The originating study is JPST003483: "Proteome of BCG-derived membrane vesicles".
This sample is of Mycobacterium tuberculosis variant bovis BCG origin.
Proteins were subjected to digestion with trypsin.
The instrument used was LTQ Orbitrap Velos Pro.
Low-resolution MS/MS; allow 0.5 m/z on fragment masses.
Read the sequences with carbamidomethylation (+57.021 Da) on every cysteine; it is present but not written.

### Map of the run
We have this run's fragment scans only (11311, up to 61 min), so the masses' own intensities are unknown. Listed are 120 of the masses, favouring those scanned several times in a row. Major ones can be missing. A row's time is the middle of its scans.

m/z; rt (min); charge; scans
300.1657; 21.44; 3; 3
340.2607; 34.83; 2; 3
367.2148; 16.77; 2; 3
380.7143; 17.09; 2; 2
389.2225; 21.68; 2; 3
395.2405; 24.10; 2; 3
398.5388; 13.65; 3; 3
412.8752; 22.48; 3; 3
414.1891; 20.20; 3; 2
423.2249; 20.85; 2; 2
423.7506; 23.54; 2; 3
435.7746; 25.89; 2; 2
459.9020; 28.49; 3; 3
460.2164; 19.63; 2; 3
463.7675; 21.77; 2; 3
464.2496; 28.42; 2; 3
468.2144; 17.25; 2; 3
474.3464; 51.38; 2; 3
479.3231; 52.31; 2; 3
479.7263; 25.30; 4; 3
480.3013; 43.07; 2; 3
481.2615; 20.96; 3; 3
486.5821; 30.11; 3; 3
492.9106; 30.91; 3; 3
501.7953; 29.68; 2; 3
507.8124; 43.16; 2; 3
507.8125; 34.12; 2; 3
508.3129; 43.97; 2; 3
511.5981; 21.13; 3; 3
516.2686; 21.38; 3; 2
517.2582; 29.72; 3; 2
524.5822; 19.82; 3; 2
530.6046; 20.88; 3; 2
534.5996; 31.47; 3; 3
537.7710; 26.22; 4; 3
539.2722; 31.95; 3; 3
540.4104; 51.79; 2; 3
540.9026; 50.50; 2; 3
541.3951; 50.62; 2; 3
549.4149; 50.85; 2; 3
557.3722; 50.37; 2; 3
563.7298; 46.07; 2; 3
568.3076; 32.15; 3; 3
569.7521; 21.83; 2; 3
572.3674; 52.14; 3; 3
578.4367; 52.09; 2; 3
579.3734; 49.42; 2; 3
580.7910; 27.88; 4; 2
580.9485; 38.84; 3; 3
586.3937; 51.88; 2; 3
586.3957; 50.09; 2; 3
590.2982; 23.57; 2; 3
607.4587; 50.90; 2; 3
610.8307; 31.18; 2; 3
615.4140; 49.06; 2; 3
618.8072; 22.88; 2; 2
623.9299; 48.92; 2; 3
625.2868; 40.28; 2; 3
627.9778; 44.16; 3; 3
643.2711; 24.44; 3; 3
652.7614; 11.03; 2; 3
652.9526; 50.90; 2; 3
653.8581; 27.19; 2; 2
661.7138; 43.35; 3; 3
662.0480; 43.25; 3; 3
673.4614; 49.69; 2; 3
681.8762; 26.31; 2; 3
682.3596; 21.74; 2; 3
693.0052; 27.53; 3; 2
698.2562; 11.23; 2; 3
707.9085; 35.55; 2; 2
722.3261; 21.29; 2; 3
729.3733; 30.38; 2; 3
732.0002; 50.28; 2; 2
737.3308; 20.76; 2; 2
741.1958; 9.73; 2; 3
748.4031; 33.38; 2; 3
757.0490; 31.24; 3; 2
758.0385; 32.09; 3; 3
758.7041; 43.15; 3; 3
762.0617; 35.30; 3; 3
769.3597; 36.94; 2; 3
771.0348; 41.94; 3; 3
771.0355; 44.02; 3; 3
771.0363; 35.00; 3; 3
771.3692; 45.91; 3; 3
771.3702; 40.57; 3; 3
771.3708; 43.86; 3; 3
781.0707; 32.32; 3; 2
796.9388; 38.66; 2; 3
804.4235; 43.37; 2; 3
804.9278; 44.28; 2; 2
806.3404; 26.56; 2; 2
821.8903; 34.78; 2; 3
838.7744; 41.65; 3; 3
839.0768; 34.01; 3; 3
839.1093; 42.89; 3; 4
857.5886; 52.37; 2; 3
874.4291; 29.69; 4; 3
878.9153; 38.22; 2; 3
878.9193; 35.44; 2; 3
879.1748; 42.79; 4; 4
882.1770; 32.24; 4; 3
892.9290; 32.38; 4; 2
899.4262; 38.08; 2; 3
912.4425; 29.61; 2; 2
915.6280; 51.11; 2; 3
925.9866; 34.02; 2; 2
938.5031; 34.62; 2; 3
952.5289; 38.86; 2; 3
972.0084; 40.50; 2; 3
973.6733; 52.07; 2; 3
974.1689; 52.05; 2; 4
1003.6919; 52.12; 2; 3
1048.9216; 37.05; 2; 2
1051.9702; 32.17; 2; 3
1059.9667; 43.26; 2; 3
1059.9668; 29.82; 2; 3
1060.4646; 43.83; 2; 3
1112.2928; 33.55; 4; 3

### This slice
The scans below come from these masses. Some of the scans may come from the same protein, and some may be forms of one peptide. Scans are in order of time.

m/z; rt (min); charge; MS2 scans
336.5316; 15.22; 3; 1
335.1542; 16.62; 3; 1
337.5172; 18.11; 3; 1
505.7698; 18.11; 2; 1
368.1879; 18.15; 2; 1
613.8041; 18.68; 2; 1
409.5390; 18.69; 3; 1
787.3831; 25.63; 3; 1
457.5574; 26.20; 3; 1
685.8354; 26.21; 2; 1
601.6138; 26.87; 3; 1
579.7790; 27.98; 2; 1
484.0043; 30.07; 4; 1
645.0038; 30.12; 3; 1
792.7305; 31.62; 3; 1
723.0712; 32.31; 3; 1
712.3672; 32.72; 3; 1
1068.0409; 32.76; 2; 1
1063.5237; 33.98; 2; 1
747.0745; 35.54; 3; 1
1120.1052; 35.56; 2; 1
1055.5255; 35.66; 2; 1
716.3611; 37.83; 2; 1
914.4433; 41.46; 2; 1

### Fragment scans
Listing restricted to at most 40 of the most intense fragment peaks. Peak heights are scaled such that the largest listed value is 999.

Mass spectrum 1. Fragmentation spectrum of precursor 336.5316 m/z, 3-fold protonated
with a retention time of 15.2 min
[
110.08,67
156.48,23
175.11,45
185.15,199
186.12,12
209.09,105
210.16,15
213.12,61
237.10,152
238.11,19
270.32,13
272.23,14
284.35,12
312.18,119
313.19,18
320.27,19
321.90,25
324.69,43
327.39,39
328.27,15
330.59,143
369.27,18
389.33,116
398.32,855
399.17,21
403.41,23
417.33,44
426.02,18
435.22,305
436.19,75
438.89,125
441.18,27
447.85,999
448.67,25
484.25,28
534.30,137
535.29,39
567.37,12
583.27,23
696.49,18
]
Explained peaks: 110.08 Imm-H, 175.11 y1, 185.15 a2 or b3^2, 213.12 b2, 312.18 y2, 330.59 prec-18^3, 389.33 y6-18^2, 398.32 y6^2, 417.33 b7^2, 438.89 y7-18^2, 441.18 y3, 447.85 y7^2, 567.37 b5
Proposed sequence: LVRPTEHR
Estimated confidence: 99%
Source protein: N-acetyltransferase Eis (eis, P9WFK7)

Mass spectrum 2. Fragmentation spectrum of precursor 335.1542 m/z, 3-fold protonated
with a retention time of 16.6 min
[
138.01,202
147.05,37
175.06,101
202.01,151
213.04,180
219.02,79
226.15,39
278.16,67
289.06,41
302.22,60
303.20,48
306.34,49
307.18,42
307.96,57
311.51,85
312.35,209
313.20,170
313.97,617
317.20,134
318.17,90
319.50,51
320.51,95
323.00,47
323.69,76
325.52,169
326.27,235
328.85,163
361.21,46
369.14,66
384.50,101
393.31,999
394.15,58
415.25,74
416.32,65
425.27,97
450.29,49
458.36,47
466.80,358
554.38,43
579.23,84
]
Explained peaks: 175.06 y1, 213.04 y3^2, 219.02 b2, 312.35 y2, 393.31 y6^2, 415.25 b7^2, 425.27 y3, 450.29 b4, 466.80 y7^2, 554.38 y4, 579.23 b5
Proposed sequence: AM[Oxidation]CAELHR
Estimated confidence: 99%
Source protein: N-acetyltransferase Eis (eis, P9WFK7)

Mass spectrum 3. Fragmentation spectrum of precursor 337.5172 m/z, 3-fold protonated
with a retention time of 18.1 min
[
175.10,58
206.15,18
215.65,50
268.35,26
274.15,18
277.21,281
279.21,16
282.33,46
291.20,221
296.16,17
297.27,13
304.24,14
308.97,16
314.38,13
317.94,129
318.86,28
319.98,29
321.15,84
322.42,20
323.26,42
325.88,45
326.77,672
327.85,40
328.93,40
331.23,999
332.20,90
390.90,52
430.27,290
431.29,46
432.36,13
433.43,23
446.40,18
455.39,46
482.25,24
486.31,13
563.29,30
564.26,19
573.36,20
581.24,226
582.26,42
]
Explained peaks: 175.10 y1, 215.65 y4^2, 291.20 b5^2, 322.42 y6^2, 331.23 y3, 390.90 y7^2, 430.27 y4, 431.29 y4+i, 455.39 y8^2, 482.25 b4, 563.29 b5-18, 581.24 b5, 582.26 b5+i
Proposed sequence: TEHNVVGVR
Estimated confidence: 99%
Source protein: Cytochrome bc1 complex cytochrome b subunit (qcrB, P9WP37)

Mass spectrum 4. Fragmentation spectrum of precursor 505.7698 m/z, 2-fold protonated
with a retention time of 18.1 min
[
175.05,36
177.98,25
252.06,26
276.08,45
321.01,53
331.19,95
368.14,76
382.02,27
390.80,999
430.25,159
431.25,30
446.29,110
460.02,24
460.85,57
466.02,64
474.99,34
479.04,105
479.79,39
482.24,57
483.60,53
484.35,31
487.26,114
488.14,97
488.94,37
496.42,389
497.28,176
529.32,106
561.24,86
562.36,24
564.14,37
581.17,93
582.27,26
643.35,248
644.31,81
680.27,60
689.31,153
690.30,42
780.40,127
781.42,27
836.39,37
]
The same neutral mass as scan 3, at another charge and at about the same time. Shared peaks include that scan's b4, b5, y1, y3, y4 and y7^2.
Explained peaks: 175.05 y1, 331.19 y3, 368.14 b3, 390.80 y7^2, 430.25 y4, 431.25 y4+i, 446.29 y8-18^2, 482.24 b4, 496.42 prec-18^2, 529.32 y5, 564.14 b5-17, 581.17 b5, 582.27 b5+i, 643.35 y6, 644.31 y6+i, 680.27 b6, 780.40 y7, 781.42 y7+i, 836.39 b8
Proposed sequence: TEHNVVGVR
Estimated confidence: 99%
Source protein: Cytochrome bc1 complex cytochrome b subunit (qcrB, P9WP37)

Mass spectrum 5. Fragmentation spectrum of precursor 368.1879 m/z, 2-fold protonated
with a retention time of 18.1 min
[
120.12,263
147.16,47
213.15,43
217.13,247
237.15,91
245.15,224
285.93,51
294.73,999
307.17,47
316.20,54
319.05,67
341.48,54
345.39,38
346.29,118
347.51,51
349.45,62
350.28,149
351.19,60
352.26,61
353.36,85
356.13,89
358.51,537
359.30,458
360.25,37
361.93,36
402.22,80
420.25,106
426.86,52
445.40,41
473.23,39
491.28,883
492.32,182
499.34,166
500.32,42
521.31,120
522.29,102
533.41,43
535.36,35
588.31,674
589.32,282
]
Explained peaks: 147.16 y1, 217.13 a2, 237.15 y5-18^2, 245.15 b2, 294.73 y6^2, 316.20 b3, 319.05 y3, 402.22 y4-18, 420.25 y4, 473.23 y5-18, 491.28 y5, 492.32 y5+i, 588.31 y6, 589.32 b6
Proposed sequence: FPATGDK
Estimated confidence: 98%
Source protein: Serine protease Hip1 (hip1, P9WHR3)

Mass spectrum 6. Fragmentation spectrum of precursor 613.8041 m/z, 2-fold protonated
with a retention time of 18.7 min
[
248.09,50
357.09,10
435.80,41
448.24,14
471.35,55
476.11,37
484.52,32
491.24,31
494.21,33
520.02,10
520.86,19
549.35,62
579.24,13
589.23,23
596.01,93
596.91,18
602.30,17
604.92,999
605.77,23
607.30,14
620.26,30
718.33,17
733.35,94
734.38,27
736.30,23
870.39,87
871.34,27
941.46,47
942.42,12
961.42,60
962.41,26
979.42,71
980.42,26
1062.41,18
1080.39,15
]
Explained peaks: 248.09 y2, 435.80 y7^2, 471.35 y8^2, 476.11 b5-18, 491.24 y4, 494.21 b5, 549.35 y10^2, 589.23 b6-18, 602.30 y5-18, 604.92 prec-18^2, 607.30 b6, 620.26 y5, 718.33 b7-18, 733.35 y6, 734.38 y6+i, 736.30 b7, 870.39 y7, 871.34 y7+i, 941.46 y8, 942.42 y8+i, 961.42 b9-18, 979.42 b9, 980.42 b9+i
Proposed sequence: EGVAHIENETK
Estimated confidence: 99%
Source protein: Serine protease Hip1 (hip1, P9WHR3)

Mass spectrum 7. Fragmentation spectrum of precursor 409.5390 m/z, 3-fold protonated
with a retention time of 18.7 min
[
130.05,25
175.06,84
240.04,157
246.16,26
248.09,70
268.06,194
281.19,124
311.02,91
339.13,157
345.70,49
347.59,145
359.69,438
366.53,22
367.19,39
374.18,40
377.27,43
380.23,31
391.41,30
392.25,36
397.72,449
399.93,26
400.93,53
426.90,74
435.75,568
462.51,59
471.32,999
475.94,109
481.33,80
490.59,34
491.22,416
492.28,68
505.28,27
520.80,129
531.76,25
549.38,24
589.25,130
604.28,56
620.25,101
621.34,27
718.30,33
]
The same neutral mass as scan 6, in a different charge state and at about the same time. Recurring here: that scan's y2, y4, y5, y7^2, y8^2 and y10^2.
Explained peaks: 130.05 y1-17, 246.16 y4^2, 248.09 y2, 268.06 b3-18, 311.02 y5^2, 339.13 b4-18, 347.59 y9^3, 359.69 b7-18^2, 367.19 y6^2, 377.27 y3, 435.75 y7^2, 471.32 y8^2, 481.33 b9-18^2, 491.22 y4, 492.28 y4+i, 520.80 y9^2, 549.38 y10^2, 589.25 b6-18, 620.25 y5, 621.34 y5+i, 718.30 b7-18
Proposed sequence: EGVAHIENETK
Estimated confidence: 99%
Source protein: Serine protease Hip1 (hip1, P9WHR3)

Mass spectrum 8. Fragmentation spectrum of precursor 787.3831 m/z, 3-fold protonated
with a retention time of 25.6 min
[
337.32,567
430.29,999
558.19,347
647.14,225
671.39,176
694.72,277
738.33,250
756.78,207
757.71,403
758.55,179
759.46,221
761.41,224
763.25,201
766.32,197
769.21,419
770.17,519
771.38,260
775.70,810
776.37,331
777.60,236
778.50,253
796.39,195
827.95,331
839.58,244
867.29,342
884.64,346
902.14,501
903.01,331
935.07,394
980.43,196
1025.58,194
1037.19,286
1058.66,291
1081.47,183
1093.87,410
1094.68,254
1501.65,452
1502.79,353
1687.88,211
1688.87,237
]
Explained peaks: 337.32 y5^2, 430.29 y7^2, 558.19 b6, 761.41 y12^2, 839.58 b9, 902.14 y15^2, 980.43 y16^2, 1025.58 b10, 1037.19 b19^2, 1093.87 b20^2, 1501.65 b14, 1502.79 b14+i, 1687.88 b16, 1688.87 b16+i
Proposed sequence: GVASSRPAIWCNSDADNDRLR
Estimated confidence: 90%
Source protein: Serine protease Hip1 (hip1, P9WHR3)

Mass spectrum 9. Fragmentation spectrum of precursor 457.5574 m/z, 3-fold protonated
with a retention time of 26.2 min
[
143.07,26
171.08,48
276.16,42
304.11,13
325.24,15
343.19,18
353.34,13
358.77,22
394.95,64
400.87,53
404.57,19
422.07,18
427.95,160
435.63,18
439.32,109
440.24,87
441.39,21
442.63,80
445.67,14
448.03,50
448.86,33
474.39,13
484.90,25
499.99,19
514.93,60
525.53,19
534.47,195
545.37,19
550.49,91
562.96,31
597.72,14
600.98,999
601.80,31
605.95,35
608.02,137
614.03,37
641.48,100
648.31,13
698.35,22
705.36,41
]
Explained peaks: 143.07 a2, 171.08 b2, 427.95 y11-18^3, 514.93 y8^2, 550.49 y9^2, 600.98 y10^2, 641.48 y11-18^2, 705.36 y5
Proposed sequence: AVTADAHCALWR
Estimated confidence: 99%
Source protein: N-acetyltransferase Eis (eis, P9WFK7)

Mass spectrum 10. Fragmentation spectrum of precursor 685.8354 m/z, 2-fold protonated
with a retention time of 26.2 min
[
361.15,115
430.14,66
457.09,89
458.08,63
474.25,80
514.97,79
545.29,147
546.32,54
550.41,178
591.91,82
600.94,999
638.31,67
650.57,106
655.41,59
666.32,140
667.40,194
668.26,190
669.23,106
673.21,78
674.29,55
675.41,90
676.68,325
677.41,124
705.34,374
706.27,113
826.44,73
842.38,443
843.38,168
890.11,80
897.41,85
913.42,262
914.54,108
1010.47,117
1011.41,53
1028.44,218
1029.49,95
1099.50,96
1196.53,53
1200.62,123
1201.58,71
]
The same neutral mass as scan 9, at another charge and at about the same time. Recurring here: scan 9's y5, y8^2, y9^2 and y10^2.
Explained peaks: 361.15 y2, 430.14 a5, 474.25 y3, 514.97 y8^2, 545.29 y4, 546.32 y4+i, 550.41 y9^2, 591.91 y10-18^2, 600.94 y10^2, 638.31 a7, 650.57 y11^2, 666.32 b7, 676.68 prec-18^2, 705.34 y5, 706.27 y5+i, 826.44 b8, 842.38 y6, 843.38 y6+i, 897.41 b9, 913.42 y7, 914.54 y7+i, 1010.47 b10, 1028.44 y8, 1029.49 y8+i, 1099.50 y9, 1196.53 b11, 1200.62 y10, 1201.58 y10+i
Proposed sequence: AVTADAHCALWR
Estimated confidence: 99%
Source protein: N-acetyltransferase Eis (eis, P9WFK7)

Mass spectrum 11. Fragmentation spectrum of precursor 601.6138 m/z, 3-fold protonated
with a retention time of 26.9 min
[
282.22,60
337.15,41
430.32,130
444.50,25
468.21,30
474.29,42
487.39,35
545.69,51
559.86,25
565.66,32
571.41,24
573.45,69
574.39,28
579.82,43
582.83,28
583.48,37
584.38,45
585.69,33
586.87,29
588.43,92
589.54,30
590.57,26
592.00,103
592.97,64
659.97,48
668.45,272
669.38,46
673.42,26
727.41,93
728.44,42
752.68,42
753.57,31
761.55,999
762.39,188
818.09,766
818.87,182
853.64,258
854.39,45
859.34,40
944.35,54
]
Compared with scan 8, the neutral mass is about 557.31 Da lighter. Recurring here: that scan's y7^2 and y12^2. Shifted by that mass: that scan's b9 to 282.22 (b3 here), b10 to 468.21 (b4 here), b14 to 944.35 (b8 here).
Explained peaks: 282.22 b3, 430.32 y7^2, 468.21 b4, 565.66 b10^2, 588.43 y10^2, 668.45 y11^2, 673.42 y5, 761.55 y12^2, 818.09 y13^2, 853.64 y14^2, 859.34 y7, 944.35 b8
Proposed sequence: PAIWCNSDADNDRLR
Estimated confidence: 99%
Source protein: Serine protease Hip1 (hip1, P9WHR3)

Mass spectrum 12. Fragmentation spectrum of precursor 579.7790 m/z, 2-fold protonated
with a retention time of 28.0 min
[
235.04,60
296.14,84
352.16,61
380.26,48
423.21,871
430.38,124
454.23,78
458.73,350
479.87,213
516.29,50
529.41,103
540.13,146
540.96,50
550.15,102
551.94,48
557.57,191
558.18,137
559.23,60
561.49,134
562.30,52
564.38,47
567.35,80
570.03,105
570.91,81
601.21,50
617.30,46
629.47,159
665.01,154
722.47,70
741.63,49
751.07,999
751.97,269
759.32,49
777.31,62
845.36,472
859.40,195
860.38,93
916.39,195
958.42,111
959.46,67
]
Explained peaks: 296.14 b3-18, 423.21 y7^2, 454.23 y4, 458.73 y8^2, 540.13 b5-18, 540.96 b5-18+i, 558.18 b5, 559.23 b5+i, 601.21 y5, 845.36 y7, 916.39 y8
Proposed sequence: EIAPFM[Oxidation]SYGK
Estimated confidence: 90%
Source protein: Serine protease Hip1 (hip1, P9WHR3)

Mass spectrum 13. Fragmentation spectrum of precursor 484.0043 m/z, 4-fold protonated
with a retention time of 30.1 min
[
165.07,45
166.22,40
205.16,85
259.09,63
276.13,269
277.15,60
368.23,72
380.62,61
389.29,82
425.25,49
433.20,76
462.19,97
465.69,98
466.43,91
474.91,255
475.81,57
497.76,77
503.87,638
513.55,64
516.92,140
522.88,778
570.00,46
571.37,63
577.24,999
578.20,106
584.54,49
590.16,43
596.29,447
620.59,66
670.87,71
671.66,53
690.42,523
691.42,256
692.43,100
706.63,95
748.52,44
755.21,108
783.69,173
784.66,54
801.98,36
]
Explained peaks: 205.16 b2, 368.23 b3, 389.29 b8-18^2, 425.25 b4, 503.87 y13^3, 513.55 y8^2, 522.88 y14^3, 570.00 y9^2, 577.24 y15^3, 596.29 y16^3, 620.59 y10^2, 670.87 y11^2, 706.63 y12^2, 755.21 y13^2, 783.69 y14^2, 801.98 b15^2
Proposed sequence: FGYGPATTLHELTVDRR
Estimated confidence: 99%
Source protein: N-acetyltransferase Eis (eis, P9WFK7)

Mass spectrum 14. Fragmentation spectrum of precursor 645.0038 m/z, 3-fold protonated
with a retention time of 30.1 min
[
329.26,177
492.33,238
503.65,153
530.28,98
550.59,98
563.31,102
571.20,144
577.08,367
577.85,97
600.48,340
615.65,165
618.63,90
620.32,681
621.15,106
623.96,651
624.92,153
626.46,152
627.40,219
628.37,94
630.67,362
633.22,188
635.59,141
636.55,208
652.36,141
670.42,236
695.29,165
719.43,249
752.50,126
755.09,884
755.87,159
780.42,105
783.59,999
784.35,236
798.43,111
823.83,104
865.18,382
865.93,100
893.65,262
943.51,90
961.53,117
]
Same neutral mass as scan 13, at another charge and at about the same time. Recurring here: scan 13's y10^2, y13^2, y14^2 and y15^3.
Explained peaks: 577.08 y15^3, 620.32 y10^2, 695.29 b13^2, 755.09 y13^2, 783.59 y14^2, 865.18 y15^2, 893.65 y16^2
Proposed sequence: FGYGPATTLHELTVDRR
Estimated confidence: 90%
Source protein: N-acetyltransferase Eis (eis, P9WFK7)

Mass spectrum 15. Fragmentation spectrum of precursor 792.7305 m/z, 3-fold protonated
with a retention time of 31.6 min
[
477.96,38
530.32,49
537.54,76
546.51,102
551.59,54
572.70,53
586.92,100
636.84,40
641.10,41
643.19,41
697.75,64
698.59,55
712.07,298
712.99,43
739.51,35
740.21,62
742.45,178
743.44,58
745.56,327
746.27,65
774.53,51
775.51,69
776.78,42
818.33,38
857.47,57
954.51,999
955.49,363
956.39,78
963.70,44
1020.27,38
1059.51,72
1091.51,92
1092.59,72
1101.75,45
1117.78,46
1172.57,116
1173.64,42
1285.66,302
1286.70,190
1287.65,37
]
Explained peaks: 477.96 y8^2, 530.32 b11^2, 546.51 y9^2, 586.92 b12^2, 712.07 b14^2, 742.45 y6, 743.44 y6+i, 745.56 y20^3, 857.47 y7, 954.51 y8, 955.49 y8+i, 963.70 b19^2, 1020.27 b20^2, 1059.51 b11, 1091.51 y9, 1101.75 b21^2, 1117.78 y20^2, 1172.57 b12, 1173.64 b12+i, 1285.66 b13, 1286.70 b13+i
Proposed sequence: AAPGGDRESFALLHPDGYALYR
Estimated confidence: 90%
Source protein: N-acetyltransferase Eis (eis, P9WFK7)

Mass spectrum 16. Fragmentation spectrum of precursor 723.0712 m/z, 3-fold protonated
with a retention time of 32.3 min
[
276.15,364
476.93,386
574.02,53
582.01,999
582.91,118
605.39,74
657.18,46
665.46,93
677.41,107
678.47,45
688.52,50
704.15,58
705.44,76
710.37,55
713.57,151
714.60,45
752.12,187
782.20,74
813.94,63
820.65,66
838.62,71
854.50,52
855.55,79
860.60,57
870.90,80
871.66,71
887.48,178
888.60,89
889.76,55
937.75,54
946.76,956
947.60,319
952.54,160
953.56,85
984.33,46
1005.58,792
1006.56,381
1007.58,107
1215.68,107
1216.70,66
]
Explained peaks: 276.15 y2, 476.93 y8^2, 582.01 y10^2, 605.39 y5, 657.18 b12^2, 665.46 b6, 752.12 y13^2, 782.20 b14^2, 820.65 y14^2, 855.55 y7, 870.90 y15^2, 946.76 b17^2, 952.54 y8, 953.56 y8+i, 984.33 y17^2, 1005.58 b9, 1006.56 b9+i, 1215.68 b11, 1216.70 b11+i
Proposed sequence: ISIITHPQDPLPHLLTDTR
Estimated confidence: 99%
Source protein: N-acetyltransferase Eis (eis, P9WFK7)

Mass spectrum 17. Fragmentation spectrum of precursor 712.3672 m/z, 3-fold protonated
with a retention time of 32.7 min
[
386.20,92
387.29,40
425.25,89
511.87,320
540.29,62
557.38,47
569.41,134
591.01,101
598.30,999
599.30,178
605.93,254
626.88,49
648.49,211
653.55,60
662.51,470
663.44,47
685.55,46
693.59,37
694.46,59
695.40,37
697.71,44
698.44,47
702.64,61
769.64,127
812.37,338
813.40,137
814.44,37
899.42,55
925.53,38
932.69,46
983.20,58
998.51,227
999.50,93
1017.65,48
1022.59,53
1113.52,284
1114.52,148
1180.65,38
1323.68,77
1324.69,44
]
Explained peaks: 386.20 y3, 511.87 y9^2, 557.38 b10^2, 569.41 y10^2, 598.30 y5, 599.30 y5+i, 605.93 b11^2, 662.51 b12^2, 769.64 b14^2, 812.37 y7, 813.40 y7+i, 899.42 b8, 925.53 y8, 932.69 b17^2, 983.20 y17^2, 998.51 b9, 999.50 b9+i, 1022.59 y9, 1113.52 b10, 1114.52 b10+i, 1323.68 b12, 1324.69 b12+i
Proposed sequence: AVEVYHSLVDPLVDPDNPR
Estimated confidence: 99%
Source protein: Serine protease Hip1 (hip1, P9WHR3)

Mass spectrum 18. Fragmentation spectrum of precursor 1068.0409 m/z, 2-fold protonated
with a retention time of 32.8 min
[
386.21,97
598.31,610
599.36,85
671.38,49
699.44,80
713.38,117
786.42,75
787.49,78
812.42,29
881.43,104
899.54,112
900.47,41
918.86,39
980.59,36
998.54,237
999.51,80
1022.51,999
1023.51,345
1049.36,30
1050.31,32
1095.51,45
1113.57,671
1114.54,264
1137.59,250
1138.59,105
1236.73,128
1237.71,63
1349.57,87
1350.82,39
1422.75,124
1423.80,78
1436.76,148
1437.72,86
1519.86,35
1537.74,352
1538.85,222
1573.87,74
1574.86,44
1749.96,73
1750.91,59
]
Same neutral mass as scan 17, at another charge and at about the same time. Shared peaks include that scan's b8, b9, b10, y3, y5, y7 and y9.
Explained peaks: 386.21 y3, 598.31 y5, 599.36 y5+i, 671.38 a6, 699.44 b6, 713.38 y6, 786.42 b7, 787.49 y14^2, 812.42 y7, 881.43 b8-18, 899.54 b8, 900.47 b8+i, 980.59 b9-18, 998.54 b9, 999.51 b9+i, 1022.51 y9, 1023.51 y9+i, 1095.51 b10-18, 1113.57 b10, 1114.54 b10+i, 1137.59 y10, 1138.59 y10+i, 1236.73 y11, 1237.71 y11+i, 1349.57 y12, 1422.75 b13, 1423.80 b13+i, 1436.76 y13, 1437.72 y13+i, 1519.86 b14-18, 1537.74 b14, 1538.85 b14+i, 1573.87 y14, 1574.86 y14+i, 1749.96 b16, 1750.91 b16+i
Proposed sequence: AVEVYHSLVDPLVDPDNPR
Estimated confidence: 99%
Source protein: Serine protease Hip1 (hip1, P9WHR3)

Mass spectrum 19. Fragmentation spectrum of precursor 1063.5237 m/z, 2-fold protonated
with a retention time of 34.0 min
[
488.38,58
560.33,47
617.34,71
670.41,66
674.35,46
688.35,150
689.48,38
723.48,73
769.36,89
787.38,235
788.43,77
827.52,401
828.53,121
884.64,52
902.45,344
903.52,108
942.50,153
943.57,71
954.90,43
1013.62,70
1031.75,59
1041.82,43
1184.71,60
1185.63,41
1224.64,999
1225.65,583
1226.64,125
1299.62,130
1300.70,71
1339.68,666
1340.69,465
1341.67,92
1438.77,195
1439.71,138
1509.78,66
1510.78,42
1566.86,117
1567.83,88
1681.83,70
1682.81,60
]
Explained peaks: 488.38 y4, 560.33 b5, 688.35 b7, 689.48 b7+i, 769.36 b8-18, 787.38 b8, 788.43 b8+i, 827.52 y7, 828.53 y7+i, 884.64 b9-18, 902.45 b9, 903.52 b9+i, 942.50 y8, 943.57 y8+i, 1013.62 y9, 1184.71 b12, 1185.63 b12+i, 1224.64 y11, 1225.65 y11+i, 1299.62 b13, 1300.70 b13+i, 1339.68 y12, 1340.69 y12+i, 1438.77 y13, 1439.71 y13+i, 1566.86 y15, 1567.83 y15+i
Proposed sequence: AM[Oxidation]ILDGAVDPNADPIEAELR
Estimated confidence: 99%
Source protein: Serine protease Hip1 (hip1, P9WHR3)

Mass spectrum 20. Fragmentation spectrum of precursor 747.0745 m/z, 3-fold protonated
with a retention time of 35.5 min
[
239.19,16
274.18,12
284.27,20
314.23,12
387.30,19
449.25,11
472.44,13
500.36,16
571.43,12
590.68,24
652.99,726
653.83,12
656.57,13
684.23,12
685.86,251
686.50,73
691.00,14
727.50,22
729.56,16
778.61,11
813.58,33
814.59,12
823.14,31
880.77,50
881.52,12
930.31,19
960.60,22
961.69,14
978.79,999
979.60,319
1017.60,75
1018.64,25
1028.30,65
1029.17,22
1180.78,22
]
Explained peaks: 284.27 b3, 652.99 y18^3, 685.86 y19^3, 727.50 y7, 823.14 y15^2, 880.77 y16^2, 978.79 y18^2, 1028.30 y19^2
Proposed sequence: LAVPVDYDRPDGDVAALALIR
Estimated confidence: 99%
Source protein: Serine protease Hip1 (hip1, P9WHR3)

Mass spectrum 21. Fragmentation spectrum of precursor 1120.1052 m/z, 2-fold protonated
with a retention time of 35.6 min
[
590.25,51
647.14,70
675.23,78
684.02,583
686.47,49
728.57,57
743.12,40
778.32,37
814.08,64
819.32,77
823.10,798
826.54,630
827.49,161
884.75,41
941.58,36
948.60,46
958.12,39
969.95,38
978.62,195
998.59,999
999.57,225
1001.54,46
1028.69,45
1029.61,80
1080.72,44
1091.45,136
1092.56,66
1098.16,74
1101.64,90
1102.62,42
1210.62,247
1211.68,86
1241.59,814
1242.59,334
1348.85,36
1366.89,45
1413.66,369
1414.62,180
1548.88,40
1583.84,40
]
Explained peaks: 684.02 y13^2, 814.08 y15-18^2, 823.10 y15^2, 826.54 y8, 827.49 y8+i, 941.58 y9, 978.62 y18^2, 998.59 y10, 999.57 y10+i, 1001.54 a9, 1029.61 b9, 1210.62 y12, 1211.68 y12+i, 1241.59 b11, 1242.59 b11+i, 1348.85 y13-18, 1366.89 y13, 1413.66 b13, 1414.62 b13+i, 1583.84 b15
Proposed sequence: LAVPVDYDRPDGDVAALALIR
Estimated confidence: 99%
Source protein: Serine protease Hip1 (hip1, P9WHR3)

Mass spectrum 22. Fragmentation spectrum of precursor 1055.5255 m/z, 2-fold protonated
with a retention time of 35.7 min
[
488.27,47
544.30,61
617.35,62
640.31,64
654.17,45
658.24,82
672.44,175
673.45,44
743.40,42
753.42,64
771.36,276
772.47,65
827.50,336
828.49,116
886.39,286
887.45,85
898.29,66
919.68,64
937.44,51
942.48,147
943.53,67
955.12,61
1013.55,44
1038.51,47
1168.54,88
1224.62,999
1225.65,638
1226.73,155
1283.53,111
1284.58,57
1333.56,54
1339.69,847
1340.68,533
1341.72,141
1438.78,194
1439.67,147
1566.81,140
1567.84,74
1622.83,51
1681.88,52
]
Relative to scan 19, the neutral mass is about 16.00 Da lighter. The peaks in common include that scan's y4, y7, y8, y9, y11, y12, y13 and y15. Shifted by that mass: scan 19's b5 to 544.30, b7 to 672.44, b8 to 771.36, b9 to 886.39, b12 to 1168.54.
Explained peaks: 488.27 y4, 544.30 b5, 617.35 y5, 672.44 b7, 673.45 b7+i, 743.40 a8, 753.42 b8-18, 771.36 b8, 772.47 b8+i, 827.50 y7, 828.49 y7+i, 886.39 b9, 887.45 b9+i, 942.48 y8, 943.53 y8+i, 1013.55 y9, 1168.54 b12, 1224.62 y11, 1225.65 y11+i, 1283.53 b13, 1284.58 b13+i, 1339.69 y12, 1340.68 y12+i, 1438.78 y13, 1439.67 y13+i, 1566.81 y15, 1567.84 y15+i, 1622.83 b16, 1681.88 y16
Proposed sequence: AMILDGAVDPNADPIEAELR
Estimated confidence: 99%
Source protein: Serine protease Hip1 (hip1, P9WHR3)

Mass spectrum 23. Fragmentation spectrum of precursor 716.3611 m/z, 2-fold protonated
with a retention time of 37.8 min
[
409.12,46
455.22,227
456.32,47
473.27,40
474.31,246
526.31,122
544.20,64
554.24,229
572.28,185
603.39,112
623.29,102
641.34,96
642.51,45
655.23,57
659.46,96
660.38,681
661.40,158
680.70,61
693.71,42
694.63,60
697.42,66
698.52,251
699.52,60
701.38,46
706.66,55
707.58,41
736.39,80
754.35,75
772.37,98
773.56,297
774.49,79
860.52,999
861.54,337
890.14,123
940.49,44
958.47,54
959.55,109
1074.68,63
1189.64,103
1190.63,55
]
Explained peaks: 455.22 b4-18, 473.27 b4, 474.31 y3, 554.24 b5-18, 572.28 b5, 603.39 y4, 641.34 b6-18, 642.51 b6-18+i, 659.46 b6, 660.38 y5, 661.40 y5+i, 754.35 b7-18, 772.37 b7, 773.56 y6, 774.49 y6+i, 860.52 y7, 861.54 y7+i, 940.49 b9-18, 958.47 b9, 959.55 y8, 1074.68 y9, 1189.64 y10, 1190.63 y10+i
Proposed sequence: ELDDVSLGEWLR
Estimated confidence: 99%
Source protein: Putative flavin-containing monoamine oxidase AofH (aofH, P9WQ15)

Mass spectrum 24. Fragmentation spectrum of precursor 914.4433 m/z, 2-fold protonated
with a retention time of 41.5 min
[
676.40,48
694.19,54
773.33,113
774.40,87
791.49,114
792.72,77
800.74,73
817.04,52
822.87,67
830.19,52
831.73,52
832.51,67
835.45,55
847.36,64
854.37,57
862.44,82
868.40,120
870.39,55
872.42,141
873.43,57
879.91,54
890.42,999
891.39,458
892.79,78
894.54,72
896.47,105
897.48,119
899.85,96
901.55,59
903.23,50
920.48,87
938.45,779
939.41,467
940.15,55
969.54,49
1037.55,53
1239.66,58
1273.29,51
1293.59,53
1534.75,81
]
Explained peaks: 676.40 b7, 773.33 b8-18, 791.49 b8, 862.44 a9, 872.42 b9-18, 873.43 b9-18+i, 890.42 b9, 891.39 b9+i, 920.48 y8-18, 938.45 y8, 939.41 y8+i, 969.54 b10-18, 1037.55 y9, 1239.66 y11, 1293.59 y12-17
Proposed sequence: LDAAFASDVPVQTAFEF
Estimated confidence: 90%
Source protein: N-acetyltransferase Eis (eis, P9WFK7)

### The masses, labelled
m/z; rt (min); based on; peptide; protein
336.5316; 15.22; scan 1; LVRPTEHR; eis
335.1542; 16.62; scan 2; AM[Oxidation]CAELHR; eis
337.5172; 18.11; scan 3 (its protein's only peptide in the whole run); TEHNVVGVR; qcrB (rests on one peptide)
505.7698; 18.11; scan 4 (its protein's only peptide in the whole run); TEHNVVGVR; qcrB (rests on one peptide)
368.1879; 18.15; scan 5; FPATGDK; hip1
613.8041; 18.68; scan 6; EGVAHIENETK; hip1
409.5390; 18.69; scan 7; EGVAHIENETK; hip1
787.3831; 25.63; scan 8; GVASSRPAIWCNSDADNDRLR; hip1
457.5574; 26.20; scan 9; AVTADAHCALWR; eis
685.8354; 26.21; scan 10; AVTADAHCALWR; eis
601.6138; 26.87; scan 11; PAIWCNSDADNDRLR; hip1
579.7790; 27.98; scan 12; EIAPFM[Oxidation]SYGK; hip1
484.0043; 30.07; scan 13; FGYGPATTLHELTVDRR; eis
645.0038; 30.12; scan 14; FGYGPATTLHELTVDRR; eis
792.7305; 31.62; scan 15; AAPGGDRESFALLHPDGYALYR; eis
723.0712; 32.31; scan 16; ISIITHPQDPLPHLLTDTR; eis
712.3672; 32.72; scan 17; AVEVYHSLVDPLVDPDNPR; hip1
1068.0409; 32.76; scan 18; AVEVYHSLVDPLVDPDNPR; hip1
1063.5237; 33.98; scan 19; AM[Oxidation]ILDGAVDPNADPIEAELR; hip1
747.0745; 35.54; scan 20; LAVPVDYDRPDGDVAALALIR; hip1
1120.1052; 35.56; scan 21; LAVPVDYDRPDGDVAALALIR; hip1
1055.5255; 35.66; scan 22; AMILDGAVDPNADPIEAELR; hip1
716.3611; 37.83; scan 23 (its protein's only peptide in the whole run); ELDDVSLGEWLR; aofH (rests on one peptide)
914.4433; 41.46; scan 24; LDAAFASDVPVQTAFEF; eis

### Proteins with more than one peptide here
- Scans 1, 2, 9, 10, 13, 14, 15, 16 and 24: 7 peptides of N-acetyltransferase Eis (eis, P9WFK7). These scans cover residues 99-106, 129-145, 165-172, 206-227, 243-254, 265-283 and 386-402 of its 402 residues.
- Scans 5, 6, 7, 8, 11, 12, 17, 18, 19, 20, 21 and 22: 8 peptides of Serine protease Hip1 (hip1, P9WHR3). These scans cover residues 73-100, 143-163, 173-183, 247-266, 297-315 and 414-423 of its 520 residues.